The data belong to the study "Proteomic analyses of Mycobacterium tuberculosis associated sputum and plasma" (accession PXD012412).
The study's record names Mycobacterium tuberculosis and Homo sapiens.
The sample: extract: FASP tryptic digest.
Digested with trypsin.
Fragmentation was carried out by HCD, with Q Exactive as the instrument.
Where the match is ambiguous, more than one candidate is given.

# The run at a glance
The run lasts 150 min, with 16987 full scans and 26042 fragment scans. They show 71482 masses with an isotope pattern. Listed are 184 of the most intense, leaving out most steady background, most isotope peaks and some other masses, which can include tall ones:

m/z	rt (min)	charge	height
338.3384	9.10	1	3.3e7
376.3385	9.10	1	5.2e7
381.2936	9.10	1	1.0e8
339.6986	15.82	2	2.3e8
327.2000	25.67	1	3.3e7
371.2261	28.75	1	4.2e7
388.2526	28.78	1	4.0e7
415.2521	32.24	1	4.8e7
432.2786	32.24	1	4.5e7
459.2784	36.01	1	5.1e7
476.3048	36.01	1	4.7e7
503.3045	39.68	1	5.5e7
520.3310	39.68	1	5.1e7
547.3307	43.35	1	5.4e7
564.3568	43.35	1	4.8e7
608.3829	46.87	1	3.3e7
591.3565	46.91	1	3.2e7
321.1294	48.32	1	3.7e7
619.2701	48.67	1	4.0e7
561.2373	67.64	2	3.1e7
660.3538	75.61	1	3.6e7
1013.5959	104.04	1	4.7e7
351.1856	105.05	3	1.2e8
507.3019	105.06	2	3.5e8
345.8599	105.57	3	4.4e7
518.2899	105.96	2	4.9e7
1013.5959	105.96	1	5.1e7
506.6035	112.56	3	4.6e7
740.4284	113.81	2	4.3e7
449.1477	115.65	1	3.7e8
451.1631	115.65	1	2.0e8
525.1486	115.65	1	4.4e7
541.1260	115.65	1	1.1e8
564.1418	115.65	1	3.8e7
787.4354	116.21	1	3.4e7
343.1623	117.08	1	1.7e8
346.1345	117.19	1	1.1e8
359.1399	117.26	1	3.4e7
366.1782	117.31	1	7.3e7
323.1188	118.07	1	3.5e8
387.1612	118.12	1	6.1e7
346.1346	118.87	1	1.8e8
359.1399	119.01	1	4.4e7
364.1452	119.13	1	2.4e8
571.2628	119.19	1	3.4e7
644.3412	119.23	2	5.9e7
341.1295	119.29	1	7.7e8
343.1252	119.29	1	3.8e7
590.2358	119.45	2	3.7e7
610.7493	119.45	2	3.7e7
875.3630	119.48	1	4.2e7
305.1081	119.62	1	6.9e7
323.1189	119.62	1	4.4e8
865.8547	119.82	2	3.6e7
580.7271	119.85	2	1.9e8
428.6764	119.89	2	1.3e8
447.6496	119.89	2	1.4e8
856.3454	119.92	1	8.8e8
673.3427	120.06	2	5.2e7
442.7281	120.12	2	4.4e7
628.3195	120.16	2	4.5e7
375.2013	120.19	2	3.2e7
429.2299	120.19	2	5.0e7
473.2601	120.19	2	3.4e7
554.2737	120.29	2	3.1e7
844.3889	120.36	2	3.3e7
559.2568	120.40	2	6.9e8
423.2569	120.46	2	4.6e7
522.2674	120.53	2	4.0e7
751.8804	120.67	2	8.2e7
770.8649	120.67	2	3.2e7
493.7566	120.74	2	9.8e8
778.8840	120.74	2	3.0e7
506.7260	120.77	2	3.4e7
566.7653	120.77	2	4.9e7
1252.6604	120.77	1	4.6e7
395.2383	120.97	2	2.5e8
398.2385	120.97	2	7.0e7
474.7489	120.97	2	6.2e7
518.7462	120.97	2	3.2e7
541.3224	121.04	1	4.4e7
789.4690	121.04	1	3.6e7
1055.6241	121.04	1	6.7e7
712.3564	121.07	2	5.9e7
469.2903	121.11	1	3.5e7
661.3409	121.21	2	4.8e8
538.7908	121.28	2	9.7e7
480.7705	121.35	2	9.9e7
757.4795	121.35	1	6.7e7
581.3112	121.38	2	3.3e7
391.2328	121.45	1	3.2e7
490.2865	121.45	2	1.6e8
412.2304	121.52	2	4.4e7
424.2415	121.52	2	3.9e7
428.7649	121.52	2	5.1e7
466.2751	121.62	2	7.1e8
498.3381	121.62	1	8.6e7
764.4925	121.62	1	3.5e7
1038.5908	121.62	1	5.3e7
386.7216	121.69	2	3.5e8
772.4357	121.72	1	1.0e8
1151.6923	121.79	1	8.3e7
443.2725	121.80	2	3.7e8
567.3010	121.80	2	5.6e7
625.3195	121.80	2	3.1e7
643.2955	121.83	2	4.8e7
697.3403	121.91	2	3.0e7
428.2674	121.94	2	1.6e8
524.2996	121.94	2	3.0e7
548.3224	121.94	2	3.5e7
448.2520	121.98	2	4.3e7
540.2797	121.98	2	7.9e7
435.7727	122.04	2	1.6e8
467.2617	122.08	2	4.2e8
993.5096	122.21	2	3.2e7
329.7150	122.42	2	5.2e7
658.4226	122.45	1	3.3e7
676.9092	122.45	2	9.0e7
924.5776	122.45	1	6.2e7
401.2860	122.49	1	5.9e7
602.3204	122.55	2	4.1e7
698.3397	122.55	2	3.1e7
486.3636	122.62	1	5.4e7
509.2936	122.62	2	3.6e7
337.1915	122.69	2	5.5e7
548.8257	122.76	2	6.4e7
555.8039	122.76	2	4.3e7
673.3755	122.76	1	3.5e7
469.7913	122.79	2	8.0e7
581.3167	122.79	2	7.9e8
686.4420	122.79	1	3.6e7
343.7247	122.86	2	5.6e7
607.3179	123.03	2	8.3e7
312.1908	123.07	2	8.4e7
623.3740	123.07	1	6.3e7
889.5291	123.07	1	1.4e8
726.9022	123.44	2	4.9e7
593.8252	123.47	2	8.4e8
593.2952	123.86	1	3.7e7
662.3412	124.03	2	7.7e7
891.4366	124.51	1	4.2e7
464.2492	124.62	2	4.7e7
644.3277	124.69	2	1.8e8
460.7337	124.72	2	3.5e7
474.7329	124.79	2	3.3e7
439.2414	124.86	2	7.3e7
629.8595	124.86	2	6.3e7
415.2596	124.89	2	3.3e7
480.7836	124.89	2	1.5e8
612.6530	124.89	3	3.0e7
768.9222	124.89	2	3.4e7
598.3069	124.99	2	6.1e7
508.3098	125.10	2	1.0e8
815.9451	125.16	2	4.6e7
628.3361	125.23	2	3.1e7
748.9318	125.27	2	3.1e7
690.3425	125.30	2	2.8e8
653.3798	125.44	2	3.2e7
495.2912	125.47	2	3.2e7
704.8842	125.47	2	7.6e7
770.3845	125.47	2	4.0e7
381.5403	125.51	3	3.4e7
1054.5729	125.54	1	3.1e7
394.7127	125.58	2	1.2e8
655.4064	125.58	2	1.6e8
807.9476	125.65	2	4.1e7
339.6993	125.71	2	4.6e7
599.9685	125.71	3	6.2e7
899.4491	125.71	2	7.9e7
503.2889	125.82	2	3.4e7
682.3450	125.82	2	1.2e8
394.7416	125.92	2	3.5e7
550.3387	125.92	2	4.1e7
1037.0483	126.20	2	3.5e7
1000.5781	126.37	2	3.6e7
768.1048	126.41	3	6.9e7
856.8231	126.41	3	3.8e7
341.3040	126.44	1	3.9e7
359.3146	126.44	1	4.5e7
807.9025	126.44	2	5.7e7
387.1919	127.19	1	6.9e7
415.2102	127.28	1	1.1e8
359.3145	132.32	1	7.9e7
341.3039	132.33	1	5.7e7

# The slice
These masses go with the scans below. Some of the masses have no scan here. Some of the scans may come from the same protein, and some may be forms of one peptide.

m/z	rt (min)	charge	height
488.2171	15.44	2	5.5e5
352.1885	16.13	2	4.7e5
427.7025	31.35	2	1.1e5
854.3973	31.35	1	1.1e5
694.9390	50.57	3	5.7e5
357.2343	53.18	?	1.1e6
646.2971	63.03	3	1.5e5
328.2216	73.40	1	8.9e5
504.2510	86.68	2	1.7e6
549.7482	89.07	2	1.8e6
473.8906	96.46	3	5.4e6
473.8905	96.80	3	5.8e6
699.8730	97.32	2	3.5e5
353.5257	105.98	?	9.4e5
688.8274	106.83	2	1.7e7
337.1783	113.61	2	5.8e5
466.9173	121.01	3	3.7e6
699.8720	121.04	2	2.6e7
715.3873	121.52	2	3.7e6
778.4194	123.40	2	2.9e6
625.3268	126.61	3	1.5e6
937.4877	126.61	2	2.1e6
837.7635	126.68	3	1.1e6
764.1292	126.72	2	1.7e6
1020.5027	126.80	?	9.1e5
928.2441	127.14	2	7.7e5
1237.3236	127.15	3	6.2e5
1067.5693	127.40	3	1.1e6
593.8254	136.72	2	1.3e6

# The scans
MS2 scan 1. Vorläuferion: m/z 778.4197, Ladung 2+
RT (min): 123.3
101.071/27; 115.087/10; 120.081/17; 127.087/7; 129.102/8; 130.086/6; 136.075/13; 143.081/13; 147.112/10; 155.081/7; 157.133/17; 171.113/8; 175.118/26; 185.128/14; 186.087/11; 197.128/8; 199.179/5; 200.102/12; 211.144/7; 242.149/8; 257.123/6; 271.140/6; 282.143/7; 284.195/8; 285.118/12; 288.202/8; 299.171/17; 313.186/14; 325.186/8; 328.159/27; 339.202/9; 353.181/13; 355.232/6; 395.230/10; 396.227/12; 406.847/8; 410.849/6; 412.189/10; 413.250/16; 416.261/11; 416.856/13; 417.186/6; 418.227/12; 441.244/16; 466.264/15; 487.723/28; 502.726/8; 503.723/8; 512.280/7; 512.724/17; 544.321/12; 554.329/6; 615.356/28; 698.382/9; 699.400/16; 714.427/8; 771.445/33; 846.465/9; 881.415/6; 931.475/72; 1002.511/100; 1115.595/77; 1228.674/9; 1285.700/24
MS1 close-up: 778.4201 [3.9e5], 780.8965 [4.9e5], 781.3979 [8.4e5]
Fragment ions:
- 101.071: Q immonium
- 115.087: a2
- 143.081: b2
- 157.133: internal LA-CO
- 171.113: internal GL
- 175.118: y1
- 185.128: internal LA
- 186.087: internal QG
- 200.102: internal AQ
- 242.149: internal GAL
- 257.123: internal AQG
- 271.140: b3
- 284.195: internal GLL
- 288.202: y2
- 299.171: internal QGL
- 328.159: b4
- 355.232: internal GLLA
- 413.250: a5
- 416.261: y4
- 441.244: b5
- 544.321: y5
- 554.329: b6
- 615.356: y6
- 714.427: y7
- 771.445: y8
- 931.475: y9
- 1002.511: y10
- 1115.595: y11
- 1228.674: y12
- 1285.700: y13
Shortlist:
- AAQGLLAC(+57.02)GVAQGALR - firm
Protein: Peptidoglycan recognition protein 1 (PGLYRP1, O75594)

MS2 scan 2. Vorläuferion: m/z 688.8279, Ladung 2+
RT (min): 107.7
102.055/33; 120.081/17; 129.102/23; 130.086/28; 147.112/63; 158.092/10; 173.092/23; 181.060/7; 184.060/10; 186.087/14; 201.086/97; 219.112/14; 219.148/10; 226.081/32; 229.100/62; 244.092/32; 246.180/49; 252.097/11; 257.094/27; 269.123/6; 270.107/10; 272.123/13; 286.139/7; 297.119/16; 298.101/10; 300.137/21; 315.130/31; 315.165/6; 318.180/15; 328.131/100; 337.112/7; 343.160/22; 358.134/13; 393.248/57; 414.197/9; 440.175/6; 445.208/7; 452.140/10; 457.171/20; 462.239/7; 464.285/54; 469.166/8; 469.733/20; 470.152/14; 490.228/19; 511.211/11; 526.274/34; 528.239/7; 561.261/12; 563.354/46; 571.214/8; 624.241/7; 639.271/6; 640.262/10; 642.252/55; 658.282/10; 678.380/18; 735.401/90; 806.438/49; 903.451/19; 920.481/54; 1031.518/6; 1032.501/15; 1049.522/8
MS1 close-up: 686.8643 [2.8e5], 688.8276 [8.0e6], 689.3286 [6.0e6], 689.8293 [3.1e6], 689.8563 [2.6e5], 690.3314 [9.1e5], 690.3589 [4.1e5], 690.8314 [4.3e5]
Fragment ions:
- 102.055: E immonium
- 120.081: F immonium
- 129.102: y1-H2O
- 130.086: y1-NH3
- 147.112: y1
- 158.092: internal NA-CO
- 173.092: internal AE-CO
- 186.087: internal NA
- 201.086: internal AE
- 219.112: internal AF
- 226.081: internal EN-H2O
- 229.100: a2
- 244.092: internal EN
- 246.180: y2
- 257.094: b2
- 272.123: internal GDV
- 286.139: internal DVA
- 297.119: internal AEN-H2O
- 300.137: a3
- 315.130: internal AEN
- 318.180: internal VAF
- 328.131: b3
- 343.160: internal AGDV
- 358.134: internal NAGD
- 393.248: y3
- 457.171: b4
- 464.285: y4
- 563.354: y5
- 571.214: b5
- 624.241: b6-H2O
- 642.252: b6
- 678.380: y6
- 735.401: y7
- 806.438: y8
- 903.451: y9-NH3
- 920.481: y9
- 1031.518: y10-H2O
- 1032.501: y10-NH3
- 1049.522: y10
Shortlist:
- C(+39.99)LAENAGDVAFVK - fair
Protein: Lactotransferrin (LTF, P02788), if the peptide is right

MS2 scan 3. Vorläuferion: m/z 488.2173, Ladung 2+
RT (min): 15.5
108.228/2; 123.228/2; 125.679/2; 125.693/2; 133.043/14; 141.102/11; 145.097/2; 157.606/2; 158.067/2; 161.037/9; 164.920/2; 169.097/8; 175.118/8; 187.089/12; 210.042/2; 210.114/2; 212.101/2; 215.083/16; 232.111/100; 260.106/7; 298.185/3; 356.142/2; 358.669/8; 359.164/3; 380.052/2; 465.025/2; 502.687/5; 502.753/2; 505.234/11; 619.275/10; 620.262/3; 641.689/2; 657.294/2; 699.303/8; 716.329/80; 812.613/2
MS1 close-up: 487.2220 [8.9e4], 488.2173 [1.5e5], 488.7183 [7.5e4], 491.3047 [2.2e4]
Fragment ions:
- 133.043: a1
- 175.118: y1
- 212.101: internal PN
- 232.111: a2
- 260.106: b2
- 358.669: y6++
- 505.234: y4
- 619.275: y5
- 699.303: y6-NH3
- 716.329: y6
Shortlist:
- C(+57.02)VPNSNER - firm
Protein: Lactotransferrin (LTF, P02788)

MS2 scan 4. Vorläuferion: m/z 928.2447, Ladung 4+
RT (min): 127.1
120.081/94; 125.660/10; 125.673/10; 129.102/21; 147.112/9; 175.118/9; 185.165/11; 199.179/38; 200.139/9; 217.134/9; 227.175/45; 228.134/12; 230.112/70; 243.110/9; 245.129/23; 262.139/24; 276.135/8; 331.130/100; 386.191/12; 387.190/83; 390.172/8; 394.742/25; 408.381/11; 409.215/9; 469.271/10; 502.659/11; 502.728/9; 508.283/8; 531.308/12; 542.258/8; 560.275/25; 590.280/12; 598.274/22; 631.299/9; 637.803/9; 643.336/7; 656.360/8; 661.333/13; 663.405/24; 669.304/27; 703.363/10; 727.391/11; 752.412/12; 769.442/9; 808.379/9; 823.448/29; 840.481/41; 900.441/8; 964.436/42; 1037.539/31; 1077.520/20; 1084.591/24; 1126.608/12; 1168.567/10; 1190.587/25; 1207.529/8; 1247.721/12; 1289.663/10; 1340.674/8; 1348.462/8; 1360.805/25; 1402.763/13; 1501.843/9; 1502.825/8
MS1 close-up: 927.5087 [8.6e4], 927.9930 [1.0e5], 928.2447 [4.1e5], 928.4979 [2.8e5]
Fragment ions:
- 120.081: F immonium
- 129.102: y1-H2O
- 147.112: y1
- 199.179: a2
- 227.175: b2
- 262.139: y2
- 390.172: internal FQN
- 590.280: y5
- 703.363: y6
- 752.412: b7-NH3
- 769.442: b7
- 823.448: b8-NH3
- 840.481: b8
- 900.441: y8-CH4SO
- 964.436: y8
- 1077.520: y9
- 1084.591: b10
- 1126.608: y10-CH4SO
- 1190.587: y10
- 1289.663: y11
- 1402.763: y12
- 1501.843: y13
Shortlist:
- ILLNTDVAPFISDFTAFQNVVLVLLNM(+15.99)LDNVDK with an M+2 precursor - good
Protein: Protein LEG1 homolog (LEG1, Q6P5S2)

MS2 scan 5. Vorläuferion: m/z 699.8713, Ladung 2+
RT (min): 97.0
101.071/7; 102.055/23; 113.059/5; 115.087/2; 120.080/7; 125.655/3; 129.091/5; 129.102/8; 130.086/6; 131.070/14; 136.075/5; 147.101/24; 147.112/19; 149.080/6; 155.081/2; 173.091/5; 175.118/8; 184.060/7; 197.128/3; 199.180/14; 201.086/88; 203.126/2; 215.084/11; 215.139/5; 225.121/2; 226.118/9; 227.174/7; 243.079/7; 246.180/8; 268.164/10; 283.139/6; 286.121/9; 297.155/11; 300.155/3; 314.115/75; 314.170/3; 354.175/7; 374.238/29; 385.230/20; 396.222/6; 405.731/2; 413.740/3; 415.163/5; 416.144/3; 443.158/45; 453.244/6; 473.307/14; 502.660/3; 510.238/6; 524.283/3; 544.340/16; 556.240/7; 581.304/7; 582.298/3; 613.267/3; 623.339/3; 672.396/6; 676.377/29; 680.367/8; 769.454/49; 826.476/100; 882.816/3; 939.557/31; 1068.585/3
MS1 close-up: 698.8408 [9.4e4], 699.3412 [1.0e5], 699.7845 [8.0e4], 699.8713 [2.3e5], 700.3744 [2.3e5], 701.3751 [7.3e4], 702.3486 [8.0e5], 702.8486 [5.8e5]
Fragment ions:
- 101.071: Q immonium
- 102.055: E immonium
- 129.102: y1-H2O
- 130.086: y1-NH3
- 147.112: y1
- 246.180: y2
- 268.164: internal LGP
- 283.139: internal GPQ
- 297.155: internal PQA
- 300.155: internal VAE
- 314.170: internal AEL
- 354.175: internal GPQA
- 374.238: y4
- 385.230: y8++
- 396.222: internal LGPQ
- 413.740: y9++
- 453.244: internal PQAVG
- 473.307: y5
- 524.283: internal PQAVGA
- 544.340: y6
- 672.396: y7
- 769.454: y8
- 826.476: y9
- 939.557: y10
Shortlist:
- C(+57.02)VAELGPQAVGAVK - firm
Protein: Secretoglobin family 3A member 1 (SCGB3A1, Q96QR1)

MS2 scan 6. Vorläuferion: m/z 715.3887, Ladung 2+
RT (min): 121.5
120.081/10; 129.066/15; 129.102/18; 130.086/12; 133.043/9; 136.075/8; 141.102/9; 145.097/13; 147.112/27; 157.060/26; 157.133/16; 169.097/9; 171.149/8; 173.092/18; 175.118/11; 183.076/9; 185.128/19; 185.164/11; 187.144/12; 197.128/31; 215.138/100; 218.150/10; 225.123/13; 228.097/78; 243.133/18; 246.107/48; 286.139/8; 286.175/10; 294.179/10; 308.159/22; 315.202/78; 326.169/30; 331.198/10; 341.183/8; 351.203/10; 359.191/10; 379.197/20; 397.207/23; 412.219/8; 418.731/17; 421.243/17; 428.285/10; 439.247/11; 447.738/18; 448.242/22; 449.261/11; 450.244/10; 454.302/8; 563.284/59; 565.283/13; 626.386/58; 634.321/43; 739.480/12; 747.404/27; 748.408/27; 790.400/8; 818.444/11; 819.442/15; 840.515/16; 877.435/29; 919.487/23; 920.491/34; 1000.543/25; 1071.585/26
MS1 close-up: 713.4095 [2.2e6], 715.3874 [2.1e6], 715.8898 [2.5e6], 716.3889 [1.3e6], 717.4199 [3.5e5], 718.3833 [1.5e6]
Fragment ions:
- 129.102: y1-H2O
- 130.086: y1-NH3
- 133.043: C(cam) immonium
- 147.112: y1
- 157.060: b2-H2O
- 218.150: y2
- 228.097: b3-H2O
- 246.107: b3
- 315.202: y3
- 331.198: a4
- 341.183: b4-H2O
- 359.191: b4
- 412.219: b5-H2O
- 428.285: y4
- 626.386: y6
- 840.515: y8
- 1000.543: y9
- 1071.585: y10
Shortlist:
- SSALAC(+57.02)TLPTLPAK - firm
Protein: Neutrophil cytosol factor 4 (NCF4, Q15080)

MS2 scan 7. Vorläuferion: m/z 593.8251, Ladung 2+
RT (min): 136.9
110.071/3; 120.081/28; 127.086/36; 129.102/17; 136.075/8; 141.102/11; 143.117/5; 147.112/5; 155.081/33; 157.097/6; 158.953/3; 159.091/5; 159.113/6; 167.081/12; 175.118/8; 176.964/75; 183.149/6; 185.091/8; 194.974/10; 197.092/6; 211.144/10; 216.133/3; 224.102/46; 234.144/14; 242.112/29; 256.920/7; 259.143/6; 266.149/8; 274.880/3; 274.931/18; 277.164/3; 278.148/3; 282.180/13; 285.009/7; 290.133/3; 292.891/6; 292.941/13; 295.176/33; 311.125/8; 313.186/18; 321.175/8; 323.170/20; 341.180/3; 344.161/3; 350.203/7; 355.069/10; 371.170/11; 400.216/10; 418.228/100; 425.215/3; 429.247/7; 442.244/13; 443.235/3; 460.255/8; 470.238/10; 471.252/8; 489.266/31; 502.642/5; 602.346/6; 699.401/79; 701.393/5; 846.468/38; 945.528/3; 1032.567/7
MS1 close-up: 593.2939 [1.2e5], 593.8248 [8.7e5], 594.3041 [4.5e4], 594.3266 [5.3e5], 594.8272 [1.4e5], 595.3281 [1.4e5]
Fragment ions:
- 120.081: F immonium
- 127.086: a2
- 129.102: y1-H2O
- 147.112: y1
- 155.081: b2
- 157.097: internal PS-CO
- 167.081: internal PS-H2O
- 183.149: internal PL-CO
- 185.091: internal PS
- 211.144: internal PL
- 216.133: y2-H2O
- 224.102: b3-H2O
- 234.144: y2
- 242.112: b3
- 282.180: internal PLA
- 313.186: a4
- 321.175: y3
- 323.170: b4-H2O
- 341.180: b4
- 350.203: y7++
- 400.216: y4-H2O
- 418.228: y4
- 429.247: internal FPLA
- 470.238: b5-H2O
- 471.252: y5-H2O
- 489.266: y5
- 602.346: y6
- 699.401: y7
- 846.468: y8
- 945.528: y9
- 1032.567: y10
Shortlist:
- GPSVFPLAPSSK - firm
Protein: Immunoglobulin gamma-1 heavy chain (P0DOX5) (or a close relative)

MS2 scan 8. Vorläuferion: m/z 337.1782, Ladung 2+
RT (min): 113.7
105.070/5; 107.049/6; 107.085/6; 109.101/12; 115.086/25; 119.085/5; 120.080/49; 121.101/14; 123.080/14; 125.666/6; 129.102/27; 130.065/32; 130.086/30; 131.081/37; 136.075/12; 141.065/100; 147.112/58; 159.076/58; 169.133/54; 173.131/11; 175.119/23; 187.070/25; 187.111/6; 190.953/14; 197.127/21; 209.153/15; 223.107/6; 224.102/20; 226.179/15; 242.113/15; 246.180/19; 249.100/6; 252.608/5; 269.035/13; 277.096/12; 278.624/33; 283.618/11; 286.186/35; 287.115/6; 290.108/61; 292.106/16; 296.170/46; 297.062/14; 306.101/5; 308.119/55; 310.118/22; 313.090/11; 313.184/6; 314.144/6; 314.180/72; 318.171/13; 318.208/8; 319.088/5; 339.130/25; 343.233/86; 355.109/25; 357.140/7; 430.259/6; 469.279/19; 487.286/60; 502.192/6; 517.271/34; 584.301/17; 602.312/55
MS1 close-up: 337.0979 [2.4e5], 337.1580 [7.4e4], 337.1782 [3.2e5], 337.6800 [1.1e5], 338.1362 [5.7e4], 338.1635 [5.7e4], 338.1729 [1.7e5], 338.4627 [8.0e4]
Fragment ions:
- 129.102: y1-H2O
- 130.086: y1-NH3
- 147.112: y1
- 159.076: a2
- 187.070: b2
- 224.102: internal GSP-H2O
- 242.113: internal GSP
- 246.180: y2
- 343.233: y3
- 357.140: internal DGSP
- 430.259: y4
- 469.279: y5-H2O
- 487.286: y5
- 584.301: y6-H2O
- 602.312: y6
Shortlist:
- ADGSPVK - firm
Protein: Immunoglobulin lambda-1 light chain (P0DOX8) (or a close relative)

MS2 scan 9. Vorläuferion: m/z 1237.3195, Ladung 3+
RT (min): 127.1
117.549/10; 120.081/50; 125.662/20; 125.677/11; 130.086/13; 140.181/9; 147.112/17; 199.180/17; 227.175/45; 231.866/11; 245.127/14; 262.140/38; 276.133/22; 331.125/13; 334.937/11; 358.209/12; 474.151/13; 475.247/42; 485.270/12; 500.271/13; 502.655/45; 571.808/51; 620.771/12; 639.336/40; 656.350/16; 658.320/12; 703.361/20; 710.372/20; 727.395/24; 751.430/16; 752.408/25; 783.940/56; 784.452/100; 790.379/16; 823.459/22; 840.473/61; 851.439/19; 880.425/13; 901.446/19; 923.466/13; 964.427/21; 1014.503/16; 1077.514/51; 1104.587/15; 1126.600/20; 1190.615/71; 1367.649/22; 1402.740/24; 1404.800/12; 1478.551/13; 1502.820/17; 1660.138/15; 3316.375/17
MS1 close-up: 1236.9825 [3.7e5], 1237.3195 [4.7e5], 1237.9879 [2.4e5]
Fragment ions:
- 120.081: F immonium
- 130.086: y1-NH3
- 147.112: y1
- 199.180: a2
- 227.175: b2
- 245.127: internal PF
- 262.140: y2
- 276.133: internal FQ
- 331.125: internal NTD
- 358.209: internal PFI
- 475.247: y4
- 703.361: y6
- 751.430: y13++
- 752.408: b7-NH3
- 823.459: b8-NH3
- 840.473: b8
- 964.427: y8
- 1077.514: y9
- 1126.600: y10-CH4SO
- 1190.615: y10
- 1402.740: y12
Shortlist:
- ILLNTDVAPFISDFTAFQN(+0.98)VVLVLLNM(+15.99)LDNVDK with an M+1 precursor - tentative
- ILLNTDVAPFISDFTAFQNVVLVLLNM(+15.99)LDNVDK with an M+2 precursor - speculative
- ILLNTDVAPFISDFTAFQ(+0.98)NVVLVLLNM(+15.99)LDNVDK with an M+1 precursor - speculative
The 1 Da shift has two readings: isotope or deamidation.
Protein: Protein LEG1 homolog (LEG1, Q6P5S2)

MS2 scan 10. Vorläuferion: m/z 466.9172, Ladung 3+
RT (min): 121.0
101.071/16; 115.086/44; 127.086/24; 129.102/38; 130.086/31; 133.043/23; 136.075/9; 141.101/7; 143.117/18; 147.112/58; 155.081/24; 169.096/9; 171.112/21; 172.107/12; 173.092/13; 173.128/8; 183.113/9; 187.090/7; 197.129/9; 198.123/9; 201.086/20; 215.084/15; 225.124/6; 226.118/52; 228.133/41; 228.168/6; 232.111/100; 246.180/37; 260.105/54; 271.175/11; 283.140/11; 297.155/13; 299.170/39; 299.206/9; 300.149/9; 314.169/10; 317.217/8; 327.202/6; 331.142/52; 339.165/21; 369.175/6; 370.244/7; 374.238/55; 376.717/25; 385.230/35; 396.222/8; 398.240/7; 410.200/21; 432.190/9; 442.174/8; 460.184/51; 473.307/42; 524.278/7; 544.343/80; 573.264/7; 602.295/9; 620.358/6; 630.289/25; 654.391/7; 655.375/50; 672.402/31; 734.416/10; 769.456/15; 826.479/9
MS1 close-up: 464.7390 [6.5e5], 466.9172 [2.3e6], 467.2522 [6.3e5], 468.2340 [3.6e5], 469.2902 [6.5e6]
The same neutral mass as scan 5, at another charge, but 24 min later. Recurring here: scan 5's y2, y4, y5, y6, y7, y8, y8++ and y9.
Fragment ions:
- 101.071: Q immonium
- 127.086: internal GP-CO
- 129.102: y1-H2O
- 130.086: y1-NH3
- 133.043: a1
- 143.117: internal VA-CO
- 147.112: y1
- 155.081: internal GP
- 171.112: internal VA
- 173.092: internal AE-CO
- 198.123: internal PQ-CO
- 201.086: internal AE
- 226.118: internal PQ
- 228.133: internal AVG
- 228.168: y2-H2O
- 232.111: a2
- 246.180: y2
- 260.105: b2
- 283.140: internal GPQ
- 297.155: internal PQA
- 299.170: internal QAV
- 299.206: y3-H2O
- 314.169: internal AEL
- 317.217: y3
- 327.202: internal VGAV
- 331.142: b3
- 374.238: y4
- 376.717: y8-NH3++
- 385.230: y8++
- 396.222: internal LGPQ
- 432.190: a4
- 442.174: b4-H2O
- 460.184: b4
- 473.307: y5
- 524.278: internal PQAVGA
- 544.343: y6
- 573.264: b5
- 602.295: a6
- 630.289: b6
- 655.375: y7-NH3
- 672.402: y7
- 769.456: y8
- 826.479: y9
Shortlist:
- C(+57.02)VAELGPQAVGAVK - firm
Protein: Secretoglobin family 3A member 1 (SCGB3A1, Q96QR1)

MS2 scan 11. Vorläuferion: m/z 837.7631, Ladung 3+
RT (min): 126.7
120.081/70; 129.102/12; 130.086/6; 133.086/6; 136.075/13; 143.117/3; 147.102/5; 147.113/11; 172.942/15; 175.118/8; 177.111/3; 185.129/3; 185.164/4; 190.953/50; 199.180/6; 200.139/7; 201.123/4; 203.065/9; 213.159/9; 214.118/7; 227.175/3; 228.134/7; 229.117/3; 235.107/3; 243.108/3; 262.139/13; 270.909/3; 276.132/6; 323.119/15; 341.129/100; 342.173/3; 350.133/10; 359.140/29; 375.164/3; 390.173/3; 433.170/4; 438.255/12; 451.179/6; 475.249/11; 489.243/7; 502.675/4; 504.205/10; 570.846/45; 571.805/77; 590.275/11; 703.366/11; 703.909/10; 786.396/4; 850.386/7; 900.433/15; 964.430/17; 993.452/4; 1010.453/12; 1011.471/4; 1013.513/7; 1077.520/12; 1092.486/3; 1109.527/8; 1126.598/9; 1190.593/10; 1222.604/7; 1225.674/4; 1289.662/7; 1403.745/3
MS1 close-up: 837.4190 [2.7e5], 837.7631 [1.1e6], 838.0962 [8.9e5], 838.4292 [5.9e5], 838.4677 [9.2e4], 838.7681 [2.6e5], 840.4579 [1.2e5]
Fragment ions:
- 120.081: F immonium
- 129.102: y1-H2O
- 130.086: y1-NH3
- 147.113: y1
- 203.065: b2
- 262.139: y2
- 342.173: internal QNV
- 350.133: b3
- 390.173: internal FQN
- 433.170: b4-H2O
- 451.179: b4
- 475.249: y4
- 489.243: internal FQNV
- 504.205: b5-H2O
- 590.275: y5
- 703.366: y6
- 786.396: y7-CH4SO
- 850.386: y7
- 900.433: y8-CH4SO
- 964.430: y8
- 1010.453: b9
- 1077.520: y9
- 1092.486: b10-NH3
- 1109.527: b10
- 1126.598: y10-CH4SO
- 1190.593: y10
- 1222.604: b11
- 1225.674: y11-CH4SO
- 1289.662: y11
Shortlist:
- SDFTAFQNVVLVLLNM(+15.99)LDNVDK - firm
Protein: Protein LEG1 homolog (LEG1, Q6P5S2)

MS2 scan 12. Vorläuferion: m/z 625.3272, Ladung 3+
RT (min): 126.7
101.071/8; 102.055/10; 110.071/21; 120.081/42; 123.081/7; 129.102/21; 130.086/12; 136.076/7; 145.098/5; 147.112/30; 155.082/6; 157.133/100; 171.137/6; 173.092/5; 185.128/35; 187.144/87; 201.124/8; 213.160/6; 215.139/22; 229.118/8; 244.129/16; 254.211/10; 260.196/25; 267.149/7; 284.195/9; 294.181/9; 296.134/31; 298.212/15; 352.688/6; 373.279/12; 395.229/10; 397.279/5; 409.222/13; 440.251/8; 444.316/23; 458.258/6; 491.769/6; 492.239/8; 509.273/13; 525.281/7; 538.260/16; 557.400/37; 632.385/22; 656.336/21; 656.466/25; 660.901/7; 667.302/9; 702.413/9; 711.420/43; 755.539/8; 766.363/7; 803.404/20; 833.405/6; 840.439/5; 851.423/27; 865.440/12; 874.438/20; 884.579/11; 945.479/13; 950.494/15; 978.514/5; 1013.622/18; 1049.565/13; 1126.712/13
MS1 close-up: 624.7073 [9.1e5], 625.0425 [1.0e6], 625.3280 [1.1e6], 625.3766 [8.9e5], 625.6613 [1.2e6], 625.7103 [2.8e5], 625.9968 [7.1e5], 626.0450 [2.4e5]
Fragment ions:
- 102.055: E immonium
- 120.081: F immonium
- 129.102: y1-H2O
- 130.086: y1-NH3
- 147.112: y1
- 187.144: a2
- 215.139: b2
- 244.129: internal SGV
- 294.181: y2
- 395.229: y3
- 440.251: b5-H2O
- 458.258: b5
- 492.239: y4-NH3
- 509.273: y4
- 656.336: y5
- 803.404: y6
- 840.439: b9-H2O
- 874.438: y7
- 945.479: y8
Shortlist:
- TLSGVVEATAAAFFNTFK - firm
Protein: Mucin-5AC (MUC5AC, P98088)

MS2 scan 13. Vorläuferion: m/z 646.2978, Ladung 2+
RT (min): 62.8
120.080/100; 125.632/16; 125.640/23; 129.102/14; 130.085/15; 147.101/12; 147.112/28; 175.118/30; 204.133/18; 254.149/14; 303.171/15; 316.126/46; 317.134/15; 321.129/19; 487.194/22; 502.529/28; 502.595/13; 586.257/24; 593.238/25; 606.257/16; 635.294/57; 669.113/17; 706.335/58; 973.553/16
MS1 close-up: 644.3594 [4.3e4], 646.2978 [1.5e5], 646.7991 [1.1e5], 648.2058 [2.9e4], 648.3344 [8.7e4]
Fragment ions:
- 120.080: F immonium
- 129.102: y1-H2O
- 130.085: y1-NH3
- 147.112: y1
- 204.133: y2
- 316.126: b3-NH3
- 487.194: b5
- 586.257: b6
- 635.294: y6
- 706.335: y7
Shortlist:
- QGFGN(-17.03)VATNTDGK - tentative
- Q(-17.03)GFGNVATNTDGK - speculative
Positional isomers that this scan does not fully resolve.
Protein: Fibrinogen beta chain (FGB, P02675), if the peptide is right

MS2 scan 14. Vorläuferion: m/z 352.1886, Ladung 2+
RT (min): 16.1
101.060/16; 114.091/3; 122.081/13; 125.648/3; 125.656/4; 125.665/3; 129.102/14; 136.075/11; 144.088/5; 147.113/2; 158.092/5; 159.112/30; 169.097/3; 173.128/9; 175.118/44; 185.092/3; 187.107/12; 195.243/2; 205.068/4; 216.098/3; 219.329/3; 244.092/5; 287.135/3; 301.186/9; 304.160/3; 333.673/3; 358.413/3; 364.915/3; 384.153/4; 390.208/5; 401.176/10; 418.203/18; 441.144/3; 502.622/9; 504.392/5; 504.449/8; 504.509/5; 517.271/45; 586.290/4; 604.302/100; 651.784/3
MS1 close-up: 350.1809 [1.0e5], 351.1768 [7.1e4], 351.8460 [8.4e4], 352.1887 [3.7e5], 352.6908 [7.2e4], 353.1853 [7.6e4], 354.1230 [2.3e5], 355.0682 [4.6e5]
Fragment ions:
- 158.092: y1-NH3
- 159.112: a2
- 169.097: b2-H2O
- 175.118: y1
- 187.107: b2
- 244.092: internal ADG
- 401.176: y4-NH3
- 418.203: y4
- 517.271: y5
- 586.290: y6-H2O
- 604.302: y6
Shortlist:
- VSVADGR - good
Protein: IgGFc-binding protein (FCGBP, Q9Y6R7)

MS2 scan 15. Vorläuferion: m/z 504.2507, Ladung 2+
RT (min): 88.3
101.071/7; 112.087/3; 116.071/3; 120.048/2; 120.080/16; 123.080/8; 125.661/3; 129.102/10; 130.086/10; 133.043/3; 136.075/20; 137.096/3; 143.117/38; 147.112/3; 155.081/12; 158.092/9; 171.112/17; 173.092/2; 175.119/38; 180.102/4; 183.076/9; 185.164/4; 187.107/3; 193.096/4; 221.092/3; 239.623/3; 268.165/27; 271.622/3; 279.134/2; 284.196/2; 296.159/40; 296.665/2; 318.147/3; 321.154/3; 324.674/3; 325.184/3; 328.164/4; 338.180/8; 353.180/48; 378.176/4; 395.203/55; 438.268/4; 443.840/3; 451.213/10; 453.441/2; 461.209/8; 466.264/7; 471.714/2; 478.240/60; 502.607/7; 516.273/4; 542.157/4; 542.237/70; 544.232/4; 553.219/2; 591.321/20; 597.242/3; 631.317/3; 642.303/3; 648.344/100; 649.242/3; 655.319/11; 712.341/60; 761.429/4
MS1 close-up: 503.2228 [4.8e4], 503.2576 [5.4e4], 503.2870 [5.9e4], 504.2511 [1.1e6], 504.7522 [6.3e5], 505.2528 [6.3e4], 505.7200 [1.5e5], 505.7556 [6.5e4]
Fragment ions:
- 101.071: Q immonium
- 112.087: R-NH3 immonium
- 136.075: Y immonium
- 143.117: internal IG-CO
- 155.081: a2
- 158.092: y1-NH3
- 171.112: internal IG
- 175.119: y1
- 183.076: b2
- 193.096: internal GY-CO
- 221.092: internal GY
- 239.623: y4-CH4SO++
- 268.165: a3
- 271.622: y4++
- 279.134: b3-NH3
- 284.196: internal IGL
- 296.159: b3
- 318.147: internal GLM(+15.99)
- 321.154: y2-NH3
- 325.184: a4
- 328.164: y5++
- 338.180: y2
- 353.180: b4
- 378.176: y3-NH3
- 395.203: y3
- 438.268: a5
- 466.264: b5
- 478.240: y4-CH4SO
- 542.237: y4
- 591.321: y5-CH4SO
- 648.344: y6-CH4SO
- 655.319: y5
- 712.341: y6
- 761.429: y7-CH4SO
Shortlist:
- (-17.03)-QAIGLM(+15.99)GYR - firm
Protein: Grancalcin (GCA, P28676)

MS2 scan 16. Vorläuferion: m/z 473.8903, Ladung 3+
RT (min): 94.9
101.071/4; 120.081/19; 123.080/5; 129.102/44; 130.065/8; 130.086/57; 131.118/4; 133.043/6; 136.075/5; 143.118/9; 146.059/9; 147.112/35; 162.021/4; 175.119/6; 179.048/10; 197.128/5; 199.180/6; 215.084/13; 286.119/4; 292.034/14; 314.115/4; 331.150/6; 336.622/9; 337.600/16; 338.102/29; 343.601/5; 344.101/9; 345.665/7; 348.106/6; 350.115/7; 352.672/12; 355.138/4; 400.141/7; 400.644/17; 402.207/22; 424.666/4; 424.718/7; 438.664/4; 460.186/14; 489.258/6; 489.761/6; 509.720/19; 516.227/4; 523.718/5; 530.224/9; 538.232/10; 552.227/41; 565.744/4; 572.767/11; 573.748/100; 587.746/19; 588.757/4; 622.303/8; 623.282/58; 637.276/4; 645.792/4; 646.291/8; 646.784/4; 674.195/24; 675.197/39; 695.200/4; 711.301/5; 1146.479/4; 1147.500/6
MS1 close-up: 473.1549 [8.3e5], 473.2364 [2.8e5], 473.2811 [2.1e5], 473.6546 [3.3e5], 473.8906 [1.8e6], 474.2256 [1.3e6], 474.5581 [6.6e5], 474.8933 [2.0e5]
Fragment ions: none made
Shortlist: unassigned

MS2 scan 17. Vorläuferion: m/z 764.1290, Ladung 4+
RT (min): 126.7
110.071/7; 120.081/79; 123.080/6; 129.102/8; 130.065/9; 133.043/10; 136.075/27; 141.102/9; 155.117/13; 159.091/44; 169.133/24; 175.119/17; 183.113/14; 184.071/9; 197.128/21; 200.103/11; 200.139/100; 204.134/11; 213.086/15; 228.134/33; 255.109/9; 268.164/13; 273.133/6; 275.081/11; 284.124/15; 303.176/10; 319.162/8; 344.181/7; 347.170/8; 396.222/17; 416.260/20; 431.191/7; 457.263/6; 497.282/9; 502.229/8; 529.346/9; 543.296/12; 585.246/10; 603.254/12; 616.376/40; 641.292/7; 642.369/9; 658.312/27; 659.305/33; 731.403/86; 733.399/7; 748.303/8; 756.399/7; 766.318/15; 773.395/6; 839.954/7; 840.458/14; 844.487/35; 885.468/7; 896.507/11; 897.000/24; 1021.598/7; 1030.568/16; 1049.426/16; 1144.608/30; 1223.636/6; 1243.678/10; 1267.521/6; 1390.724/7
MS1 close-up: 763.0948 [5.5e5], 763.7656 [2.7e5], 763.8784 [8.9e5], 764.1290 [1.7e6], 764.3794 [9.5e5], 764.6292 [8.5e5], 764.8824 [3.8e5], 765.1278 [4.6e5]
Fragment ions:
- 120.081: F immonium
- 133.043: C(cam) immonium
- 136.075: Y immonium
- 159.091: W immonium
- 169.133: internal PV-CO
- 175.119: y1
- 197.128: internal PV
- 200.103: internal AQ
- 213.086: internal PD
- 268.164: internal APV
- 275.081: b3
- 284.124: internal PDA
- 303.176: y2
- 347.170: internal AQF
- 396.222: internal PVAQ
- 416.260: y3
- 431.191: internal PDAF
- 502.229: internal WIDS
- 529.346: y4
- 585.246: b7-H2O
- 603.254: b7
- 616.376: y5
- 731.403: y6
- 748.303: b8-H2O
- 766.318: b8
- 844.487: y7
- 1030.568: y8
- 1049.426: b11
- 1144.608: y9
- 1243.678: y10
Shortlist:
- GGC(+57.02)ASGLYPDAFAPVAQFVNWIDSIIQR with an M+1 precursor - firm
Protein: Neutrophil elastase (ELANE, P08246)

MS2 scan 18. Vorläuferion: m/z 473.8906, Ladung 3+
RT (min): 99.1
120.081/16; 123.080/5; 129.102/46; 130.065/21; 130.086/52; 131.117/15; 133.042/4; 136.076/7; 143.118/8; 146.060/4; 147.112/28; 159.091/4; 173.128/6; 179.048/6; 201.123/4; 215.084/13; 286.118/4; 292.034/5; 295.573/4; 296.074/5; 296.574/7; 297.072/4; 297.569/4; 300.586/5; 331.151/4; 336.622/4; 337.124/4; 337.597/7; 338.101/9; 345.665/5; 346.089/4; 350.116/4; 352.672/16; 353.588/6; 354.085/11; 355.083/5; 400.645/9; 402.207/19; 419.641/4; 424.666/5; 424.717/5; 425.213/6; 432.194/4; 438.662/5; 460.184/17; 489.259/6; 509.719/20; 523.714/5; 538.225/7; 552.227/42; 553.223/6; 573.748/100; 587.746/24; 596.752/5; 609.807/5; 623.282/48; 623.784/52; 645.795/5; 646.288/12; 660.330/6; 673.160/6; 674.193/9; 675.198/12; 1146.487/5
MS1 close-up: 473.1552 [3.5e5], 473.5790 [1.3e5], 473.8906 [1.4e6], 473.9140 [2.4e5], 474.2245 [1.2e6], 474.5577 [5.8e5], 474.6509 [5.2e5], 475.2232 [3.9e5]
Fragment ions: none made
Shortlist: unknown

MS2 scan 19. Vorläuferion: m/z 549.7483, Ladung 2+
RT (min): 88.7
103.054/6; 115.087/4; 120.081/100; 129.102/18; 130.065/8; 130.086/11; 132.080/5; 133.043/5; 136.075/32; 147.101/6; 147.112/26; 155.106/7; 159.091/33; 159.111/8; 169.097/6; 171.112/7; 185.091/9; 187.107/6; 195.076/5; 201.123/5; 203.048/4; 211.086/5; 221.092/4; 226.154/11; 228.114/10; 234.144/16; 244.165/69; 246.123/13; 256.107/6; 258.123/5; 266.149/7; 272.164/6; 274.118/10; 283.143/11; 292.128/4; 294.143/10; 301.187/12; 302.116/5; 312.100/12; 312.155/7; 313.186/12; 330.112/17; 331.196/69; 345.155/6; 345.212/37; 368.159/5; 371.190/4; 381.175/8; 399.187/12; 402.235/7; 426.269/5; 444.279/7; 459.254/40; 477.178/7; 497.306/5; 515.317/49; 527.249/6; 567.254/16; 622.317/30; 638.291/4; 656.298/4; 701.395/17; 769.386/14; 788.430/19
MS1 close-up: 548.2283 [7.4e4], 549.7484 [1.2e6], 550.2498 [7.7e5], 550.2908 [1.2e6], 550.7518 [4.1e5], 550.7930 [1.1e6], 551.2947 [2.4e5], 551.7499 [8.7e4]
Fragment ions:
- 120.081: F immonium
- 129.102: y1-H2O
- 130.086: y1-NH3
- 136.075: Y immonium
- 147.112: y1
- 159.111: internal SV-CO
- 169.097: internal AP
- 185.091: internal PS
- 187.107: internal SV
- 203.048: a2
- 221.092: internal YG
- 234.144: y2
- 292.128: internal YGA
- 302.116: a3
- 312.100: b3-H2O
- 313.186: y3-H2O
- 330.112: b3
- 331.196: y3
- 368.159: internal FYG
- 402.235: y4
- 459.254: y5
- 477.178: b4
- 622.317: y6
- 769.386: y7
Shortlist:
- C(+39.99)SVFYGAPSK - fair
Protein: Complement C4-A (C4A, P0C0L4) (or a close relative), if the peptide is right

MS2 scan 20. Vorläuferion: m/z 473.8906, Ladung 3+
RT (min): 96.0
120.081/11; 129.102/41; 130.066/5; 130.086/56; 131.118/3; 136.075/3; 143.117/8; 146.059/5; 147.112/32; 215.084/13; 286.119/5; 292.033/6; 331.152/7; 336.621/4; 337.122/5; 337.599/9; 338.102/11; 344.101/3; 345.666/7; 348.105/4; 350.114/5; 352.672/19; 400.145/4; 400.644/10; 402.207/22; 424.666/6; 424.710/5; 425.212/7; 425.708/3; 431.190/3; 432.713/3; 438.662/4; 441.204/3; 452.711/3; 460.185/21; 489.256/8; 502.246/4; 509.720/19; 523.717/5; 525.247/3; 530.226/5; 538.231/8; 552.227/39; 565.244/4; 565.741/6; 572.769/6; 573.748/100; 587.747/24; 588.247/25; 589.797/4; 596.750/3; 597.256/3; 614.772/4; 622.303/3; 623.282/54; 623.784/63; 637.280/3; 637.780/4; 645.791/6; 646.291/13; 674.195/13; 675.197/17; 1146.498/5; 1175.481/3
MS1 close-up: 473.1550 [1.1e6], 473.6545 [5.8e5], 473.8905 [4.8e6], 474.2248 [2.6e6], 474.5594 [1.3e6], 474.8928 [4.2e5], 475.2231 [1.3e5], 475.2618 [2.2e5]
Fragment ions: none made
Shortlist: no reliable match

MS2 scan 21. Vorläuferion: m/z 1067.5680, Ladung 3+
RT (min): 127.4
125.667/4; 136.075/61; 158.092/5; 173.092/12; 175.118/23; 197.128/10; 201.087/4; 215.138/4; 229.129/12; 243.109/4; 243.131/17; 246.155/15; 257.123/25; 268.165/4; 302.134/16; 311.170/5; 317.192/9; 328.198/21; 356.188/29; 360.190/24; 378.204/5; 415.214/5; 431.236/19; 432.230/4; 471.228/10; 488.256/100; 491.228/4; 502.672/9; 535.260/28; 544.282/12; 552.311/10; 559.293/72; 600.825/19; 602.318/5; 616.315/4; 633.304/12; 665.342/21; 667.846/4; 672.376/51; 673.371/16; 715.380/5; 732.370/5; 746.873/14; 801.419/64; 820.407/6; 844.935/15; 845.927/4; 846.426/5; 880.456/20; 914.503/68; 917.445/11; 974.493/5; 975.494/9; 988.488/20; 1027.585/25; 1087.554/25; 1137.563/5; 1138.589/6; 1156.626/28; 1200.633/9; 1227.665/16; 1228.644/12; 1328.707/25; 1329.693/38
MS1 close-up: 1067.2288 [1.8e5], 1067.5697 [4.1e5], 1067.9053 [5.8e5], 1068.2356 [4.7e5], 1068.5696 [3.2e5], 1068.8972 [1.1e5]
Fragment ions:
- 136.075: Y immonium
- 158.092: y1-NH3
- 173.092: internal TA
- 175.118: y1
- 197.128: internal PV
- 201.087: internal AE
- 215.138: internal LT
- 229.129: y2-NH3
- 243.109: internal AGN
- 246.155: y2
- 257.123: internal NAA
- 268.165: internal APV
- 302.134: internal TAE
- 317.192: y3
- 356.188: internal LAGN
- 360.190: internal PVY
- 378.204: internal YLT
- 415.214: internal LTAE
- 431.236: y4
- 471.228: y5-NH3
- 488.256: y5
- 559.293: y6
- 672.376: y7
- 801.419: y8
- 914.503: y9
- 1027.585: y10
- 1156.626: y11
- 1227.665: y12
- 1328.707: y13
Shortlist:
- ERVGAGAPVYLAAVLEYLTAEILELAGNAAR - good
Protein: Histone H2A type 1-C (H2AC6, Q93077) (or a close relative)

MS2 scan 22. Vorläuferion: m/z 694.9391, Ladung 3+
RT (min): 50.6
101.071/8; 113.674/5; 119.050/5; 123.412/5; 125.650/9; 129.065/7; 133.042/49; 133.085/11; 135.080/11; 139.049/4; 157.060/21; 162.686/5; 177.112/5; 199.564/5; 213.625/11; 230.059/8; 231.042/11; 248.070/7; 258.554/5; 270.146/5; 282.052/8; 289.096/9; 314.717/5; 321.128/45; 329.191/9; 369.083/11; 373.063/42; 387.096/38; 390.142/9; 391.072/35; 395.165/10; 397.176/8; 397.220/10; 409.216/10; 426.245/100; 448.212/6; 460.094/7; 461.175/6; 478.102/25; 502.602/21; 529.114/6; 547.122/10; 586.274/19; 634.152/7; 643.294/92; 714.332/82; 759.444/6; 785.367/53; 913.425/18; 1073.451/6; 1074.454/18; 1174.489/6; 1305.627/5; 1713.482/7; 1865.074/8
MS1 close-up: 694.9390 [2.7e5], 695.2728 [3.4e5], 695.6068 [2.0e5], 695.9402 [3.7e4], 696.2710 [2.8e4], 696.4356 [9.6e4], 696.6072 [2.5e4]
Fragment ions:
- 101.071: Q immonium
- 129.065: internal AG
- 133.042: C(cam) immonium
- 213.625: y4++
- 230.059: internal SC(+57.02)-H2O
- 231.042: b2
- 248.070: internal SC(+57.02)
- 289.096: internal C(+57.02)Q
- 329.191: y3
- 373.063: b3-H2O
- 390.142: internal TC(+57.02)Q
- 391.072: b3
- 409.216: y4-NH3
- 426.245: y4
- 460.094: b4-H2O
- 461.175: internal TC(+57.02)QA
- 478.102: b4
- 547.122: b5-H2O
- 586.274: y5
- 634.152: b6-H2O
- 643.294: y6
- 714.332: y7
- 785.367: y8
- 913.425: y9
- 1073.451: y10
Shortlist:
- C(+39.99)SC(+57.02)SSSSGLTC(+57.02)QAAGC(+57.02)PPGR - fair
Protein: IgGFc-binding protein (FCGBP, Q9Y6R7), if the peptide is right

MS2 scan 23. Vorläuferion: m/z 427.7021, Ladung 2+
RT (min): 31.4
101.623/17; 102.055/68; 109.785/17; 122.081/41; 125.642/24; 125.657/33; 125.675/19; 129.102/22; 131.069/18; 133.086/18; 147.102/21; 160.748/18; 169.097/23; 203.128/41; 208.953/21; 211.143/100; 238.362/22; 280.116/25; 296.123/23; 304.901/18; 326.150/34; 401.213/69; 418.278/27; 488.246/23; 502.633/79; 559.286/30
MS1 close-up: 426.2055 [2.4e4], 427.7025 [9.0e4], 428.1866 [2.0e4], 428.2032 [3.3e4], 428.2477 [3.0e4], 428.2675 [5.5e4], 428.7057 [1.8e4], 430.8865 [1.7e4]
Fragment ions:
- 102.055: E immonium
- 296.123: b3
- 401.213: y3
- 488.246: y4
- 559.286: y5
Shortlist:
- (-17.03)-QSPASPER - good
Protein: Keratin, type I cytoskeletal 13 (KRT13, P13646) (or a close relative), a common contaminant

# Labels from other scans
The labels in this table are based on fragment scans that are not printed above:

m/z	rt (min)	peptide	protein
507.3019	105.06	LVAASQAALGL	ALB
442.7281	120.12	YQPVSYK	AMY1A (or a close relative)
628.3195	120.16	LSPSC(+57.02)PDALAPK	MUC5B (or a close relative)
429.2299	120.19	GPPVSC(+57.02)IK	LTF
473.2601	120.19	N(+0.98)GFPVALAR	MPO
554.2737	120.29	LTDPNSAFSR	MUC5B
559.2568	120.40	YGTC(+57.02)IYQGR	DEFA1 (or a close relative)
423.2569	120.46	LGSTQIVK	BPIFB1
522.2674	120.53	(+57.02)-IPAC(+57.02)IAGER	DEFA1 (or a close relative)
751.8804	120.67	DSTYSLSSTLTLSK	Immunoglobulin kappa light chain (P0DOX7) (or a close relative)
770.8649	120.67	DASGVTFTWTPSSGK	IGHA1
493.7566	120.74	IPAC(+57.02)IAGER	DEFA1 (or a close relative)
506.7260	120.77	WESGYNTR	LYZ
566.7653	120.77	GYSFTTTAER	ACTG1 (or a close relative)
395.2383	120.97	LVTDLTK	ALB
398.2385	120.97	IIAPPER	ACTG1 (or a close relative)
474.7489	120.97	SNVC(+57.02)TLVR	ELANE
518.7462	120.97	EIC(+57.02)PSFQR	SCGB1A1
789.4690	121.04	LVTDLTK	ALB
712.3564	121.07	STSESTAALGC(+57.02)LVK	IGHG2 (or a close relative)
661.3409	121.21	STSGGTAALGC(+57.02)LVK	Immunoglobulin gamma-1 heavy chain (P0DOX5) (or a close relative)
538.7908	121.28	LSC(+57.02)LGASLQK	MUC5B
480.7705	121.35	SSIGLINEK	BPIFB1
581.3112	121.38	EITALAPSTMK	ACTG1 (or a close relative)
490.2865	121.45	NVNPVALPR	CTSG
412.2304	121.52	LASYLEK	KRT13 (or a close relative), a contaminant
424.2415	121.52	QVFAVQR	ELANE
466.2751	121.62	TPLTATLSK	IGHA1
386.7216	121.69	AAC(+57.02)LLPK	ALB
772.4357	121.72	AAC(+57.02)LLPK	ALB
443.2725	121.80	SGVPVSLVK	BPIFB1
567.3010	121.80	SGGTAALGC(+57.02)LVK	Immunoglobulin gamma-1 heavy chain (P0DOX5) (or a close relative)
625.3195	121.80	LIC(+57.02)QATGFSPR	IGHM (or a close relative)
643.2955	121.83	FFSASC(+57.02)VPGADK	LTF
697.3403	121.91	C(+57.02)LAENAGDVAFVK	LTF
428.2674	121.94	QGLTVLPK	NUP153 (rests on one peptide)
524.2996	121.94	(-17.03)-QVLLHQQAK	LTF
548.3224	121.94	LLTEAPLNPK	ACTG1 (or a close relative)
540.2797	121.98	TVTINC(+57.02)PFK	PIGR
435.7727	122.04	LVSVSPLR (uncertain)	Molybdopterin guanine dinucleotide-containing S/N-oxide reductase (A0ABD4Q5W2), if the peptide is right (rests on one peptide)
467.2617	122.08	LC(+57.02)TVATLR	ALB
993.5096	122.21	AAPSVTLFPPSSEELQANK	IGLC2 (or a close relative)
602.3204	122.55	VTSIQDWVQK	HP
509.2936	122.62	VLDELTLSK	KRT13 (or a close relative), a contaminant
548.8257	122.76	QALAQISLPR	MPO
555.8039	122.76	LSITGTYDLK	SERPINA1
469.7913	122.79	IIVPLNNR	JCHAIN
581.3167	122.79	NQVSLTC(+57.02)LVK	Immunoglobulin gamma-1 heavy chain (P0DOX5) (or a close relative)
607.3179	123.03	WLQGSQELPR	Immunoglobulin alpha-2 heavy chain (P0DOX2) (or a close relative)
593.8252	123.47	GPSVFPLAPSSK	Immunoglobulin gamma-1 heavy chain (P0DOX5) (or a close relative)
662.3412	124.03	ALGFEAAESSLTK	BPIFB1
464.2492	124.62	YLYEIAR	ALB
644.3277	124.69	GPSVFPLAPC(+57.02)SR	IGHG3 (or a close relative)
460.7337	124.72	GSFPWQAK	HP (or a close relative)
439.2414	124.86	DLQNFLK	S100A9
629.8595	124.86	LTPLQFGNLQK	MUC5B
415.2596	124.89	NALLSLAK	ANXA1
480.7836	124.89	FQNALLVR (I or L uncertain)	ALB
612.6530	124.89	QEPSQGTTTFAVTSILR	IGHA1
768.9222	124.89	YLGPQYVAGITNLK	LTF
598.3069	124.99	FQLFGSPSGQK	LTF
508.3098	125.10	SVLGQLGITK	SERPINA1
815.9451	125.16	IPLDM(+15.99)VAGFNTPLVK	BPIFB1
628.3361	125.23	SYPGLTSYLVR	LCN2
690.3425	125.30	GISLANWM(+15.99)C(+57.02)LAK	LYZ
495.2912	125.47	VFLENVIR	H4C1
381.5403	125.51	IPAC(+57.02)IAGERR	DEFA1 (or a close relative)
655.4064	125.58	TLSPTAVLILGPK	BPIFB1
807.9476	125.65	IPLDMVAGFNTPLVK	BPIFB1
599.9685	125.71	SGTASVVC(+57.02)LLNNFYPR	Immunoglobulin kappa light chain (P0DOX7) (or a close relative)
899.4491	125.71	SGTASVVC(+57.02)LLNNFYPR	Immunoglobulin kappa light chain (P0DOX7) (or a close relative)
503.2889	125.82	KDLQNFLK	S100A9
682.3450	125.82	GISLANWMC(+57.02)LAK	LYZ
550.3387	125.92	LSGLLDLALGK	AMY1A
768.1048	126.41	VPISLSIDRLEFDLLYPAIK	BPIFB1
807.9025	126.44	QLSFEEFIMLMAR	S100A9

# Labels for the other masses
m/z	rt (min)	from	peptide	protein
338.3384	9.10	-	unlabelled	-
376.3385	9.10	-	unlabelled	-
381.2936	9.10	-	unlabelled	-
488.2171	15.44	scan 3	C(+57.02)VPNSNER	LTF
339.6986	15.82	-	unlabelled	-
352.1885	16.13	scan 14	VSVADGR	FCGBP
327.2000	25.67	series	likely a PEG-type polymer or detergent, one of a series 44.026 Da apart in neutral mass	-
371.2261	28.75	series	likely a PEG-type polymer or detergent, one of a series 44.026 Da apart in neutral mass	-
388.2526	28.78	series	likely a PEG-type polymer or detergent, one of a series 44.026 Da apart in neutral mass	-
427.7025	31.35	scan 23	(-17.03)-QSPASPER	KRT13 (or a close relative), a contaminant
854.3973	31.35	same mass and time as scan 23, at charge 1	(-17.03)-QSPASPER	KRT13 (or a close relative), a contaminant
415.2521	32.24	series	likely a PEG-type polymer or detergent, one of a series 44.026 Da apart in neutral mass	-
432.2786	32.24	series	likely a PEG-type polymer or detergent, one of a series 44.026 Da apart in neutral mass	-
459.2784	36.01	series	likely a PEG-type polymer or detergent, one of a series 44.026 Da apart in neutral mass	-
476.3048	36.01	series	likely a PEG-type polymer or detergent, one of a series 44.026 Da apart in neutral mass	-
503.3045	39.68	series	likely a PEG-type polymer or detergent, one of a series 44.026 Da apart in neutral mass	-
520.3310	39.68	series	likely a PEG-type polymer or detergent, one of a series 44.026 Da apart in neutral mass	-
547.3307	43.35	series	likely a PEG-type polymer or detergent, one of a series 44.026 Da apart in neutral mass	-
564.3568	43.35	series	likely a PEG-type polymer or detergent, one of a series 44.026 Da apart in neutral mass	-
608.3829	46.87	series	likely a PEG-type polymer or detergent, one of a series 44.026 Da apart in neutral mass	-
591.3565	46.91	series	likely a PEG-type polymer or detergent, one of a series 44.026 Da apart in neutral mass	-
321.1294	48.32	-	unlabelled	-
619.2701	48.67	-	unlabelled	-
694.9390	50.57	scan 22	C(+39.99)SC(+57.02)SSSSGLTC(+57.02)QAAGC(+57.02)PPGR (uncertain)	FCGBP, if the peptide is right
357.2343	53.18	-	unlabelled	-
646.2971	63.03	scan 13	QGFGN(-17.03)VATNTDGK (uncertain)	FGB, if the peptide is right
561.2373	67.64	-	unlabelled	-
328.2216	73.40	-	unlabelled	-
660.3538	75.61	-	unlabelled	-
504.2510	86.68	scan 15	(-17.03)-QAIGLM(+15.99)GYR	GCA
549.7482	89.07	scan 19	C(+39.99)SVFYGAPSK (uncertain)	C4A (or a close relative), if the peptide is right
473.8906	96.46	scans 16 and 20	unlabelled	-
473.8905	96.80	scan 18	unlabelled	-
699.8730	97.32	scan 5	C(+57.02)VAELGPQAVGAVK	SCGB3A1
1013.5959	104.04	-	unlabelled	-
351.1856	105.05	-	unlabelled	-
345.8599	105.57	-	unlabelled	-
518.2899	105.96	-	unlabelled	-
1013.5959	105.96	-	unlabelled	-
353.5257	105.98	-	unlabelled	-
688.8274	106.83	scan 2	C(+39.99)LAENAGDVAFVK (uncertain)	LTF, if the peptide is right
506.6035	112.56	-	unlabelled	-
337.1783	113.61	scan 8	ADGSPVK	Immunoglobulin lambda-1 light chain (P0DOX8) (or a close relative)
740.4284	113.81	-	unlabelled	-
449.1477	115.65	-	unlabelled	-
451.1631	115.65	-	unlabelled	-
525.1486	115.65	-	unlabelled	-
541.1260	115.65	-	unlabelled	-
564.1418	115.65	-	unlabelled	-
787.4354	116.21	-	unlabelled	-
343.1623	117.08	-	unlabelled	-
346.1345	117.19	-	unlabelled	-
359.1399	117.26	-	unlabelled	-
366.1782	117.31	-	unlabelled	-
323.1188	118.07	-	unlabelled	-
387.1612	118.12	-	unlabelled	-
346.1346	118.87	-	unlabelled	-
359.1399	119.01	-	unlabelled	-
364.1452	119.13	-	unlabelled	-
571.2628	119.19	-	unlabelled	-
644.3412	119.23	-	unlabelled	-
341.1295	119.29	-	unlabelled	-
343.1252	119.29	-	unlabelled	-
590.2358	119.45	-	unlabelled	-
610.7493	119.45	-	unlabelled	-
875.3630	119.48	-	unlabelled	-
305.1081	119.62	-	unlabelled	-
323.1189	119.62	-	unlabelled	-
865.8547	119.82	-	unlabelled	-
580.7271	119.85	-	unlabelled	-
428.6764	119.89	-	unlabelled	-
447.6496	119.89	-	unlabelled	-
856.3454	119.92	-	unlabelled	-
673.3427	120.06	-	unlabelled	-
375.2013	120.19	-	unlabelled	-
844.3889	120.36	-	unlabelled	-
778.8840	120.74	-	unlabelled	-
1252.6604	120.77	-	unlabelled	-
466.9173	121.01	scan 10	C(+57.02)VAELGPQAVGAVK	SCGB3A1
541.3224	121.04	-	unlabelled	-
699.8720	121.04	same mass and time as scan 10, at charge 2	C(+57.02)VAELGPQAVGAVK	SCGB3A1
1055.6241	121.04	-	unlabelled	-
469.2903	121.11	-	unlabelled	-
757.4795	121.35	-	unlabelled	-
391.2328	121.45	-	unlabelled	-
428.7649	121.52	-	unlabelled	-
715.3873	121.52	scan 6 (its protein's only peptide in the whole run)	SSALAC(+57.02)TLPTLPAK	NCF4 (rests on one peptide)
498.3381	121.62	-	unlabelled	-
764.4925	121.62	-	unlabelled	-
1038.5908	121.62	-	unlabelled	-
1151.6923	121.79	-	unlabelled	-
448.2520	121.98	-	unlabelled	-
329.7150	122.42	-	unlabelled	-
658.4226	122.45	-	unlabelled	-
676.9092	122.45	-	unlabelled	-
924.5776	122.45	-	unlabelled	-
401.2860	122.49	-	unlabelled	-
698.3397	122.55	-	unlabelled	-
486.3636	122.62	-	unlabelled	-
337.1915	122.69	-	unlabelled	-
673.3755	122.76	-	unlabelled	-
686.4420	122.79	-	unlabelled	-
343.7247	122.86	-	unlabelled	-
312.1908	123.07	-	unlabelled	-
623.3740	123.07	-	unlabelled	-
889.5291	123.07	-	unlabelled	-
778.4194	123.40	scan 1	AAQGLLAC(+57.02)GVAQGALR	PGLYRP1
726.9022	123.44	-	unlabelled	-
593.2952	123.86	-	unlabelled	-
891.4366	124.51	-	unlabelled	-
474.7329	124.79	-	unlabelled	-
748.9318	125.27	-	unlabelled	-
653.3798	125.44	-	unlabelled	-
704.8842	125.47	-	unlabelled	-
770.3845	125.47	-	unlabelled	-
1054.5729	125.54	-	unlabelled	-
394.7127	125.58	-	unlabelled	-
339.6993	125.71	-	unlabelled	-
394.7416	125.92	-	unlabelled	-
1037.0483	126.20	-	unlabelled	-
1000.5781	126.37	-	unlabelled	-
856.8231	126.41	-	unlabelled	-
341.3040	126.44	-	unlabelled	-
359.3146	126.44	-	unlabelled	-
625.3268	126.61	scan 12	TLSGVVEATAAAFFNTFK	MUC5AC
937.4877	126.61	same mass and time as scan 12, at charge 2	TLSGVVEATAAAFFNTFK	MUC5AC
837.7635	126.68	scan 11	SDFTAFQNVVLVLLNM(+15.99)LDNVDK	LEG1
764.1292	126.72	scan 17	GGC(+57.02)ASGLYPDAFAPVAQFVNWIDSIIQR with an M+1 precursor	ELANE
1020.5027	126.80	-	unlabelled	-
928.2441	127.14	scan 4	ILLNTDVAPFISDFTAFQNVVLVLLNM(+15.99)LDNVDK with an M+2 precursor	LEG1
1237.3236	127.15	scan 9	ILLNTDVAPFISDFTAFQN(+0.98)VVLVLLNM(+15.99)LDNVDK with an M+1 precursor (uncertain)	LEG1
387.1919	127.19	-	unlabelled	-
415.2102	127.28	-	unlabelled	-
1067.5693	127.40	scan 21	ERVGAGAPVYLAAVLEYLTAEILELAGNAAR	H2AC6 (or a close relative)
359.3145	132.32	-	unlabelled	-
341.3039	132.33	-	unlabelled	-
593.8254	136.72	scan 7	GPSVFPLAPSSK	Immunoglobulin gamma-1 heavy chain (P0DOX5) (or a close relative)

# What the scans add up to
- Scans 4, 9 and 11: 2 peptides of Protein LEG1 homolog (LEG1, Q6P5S2). These scans cover residues 270-302 of its 330 residues.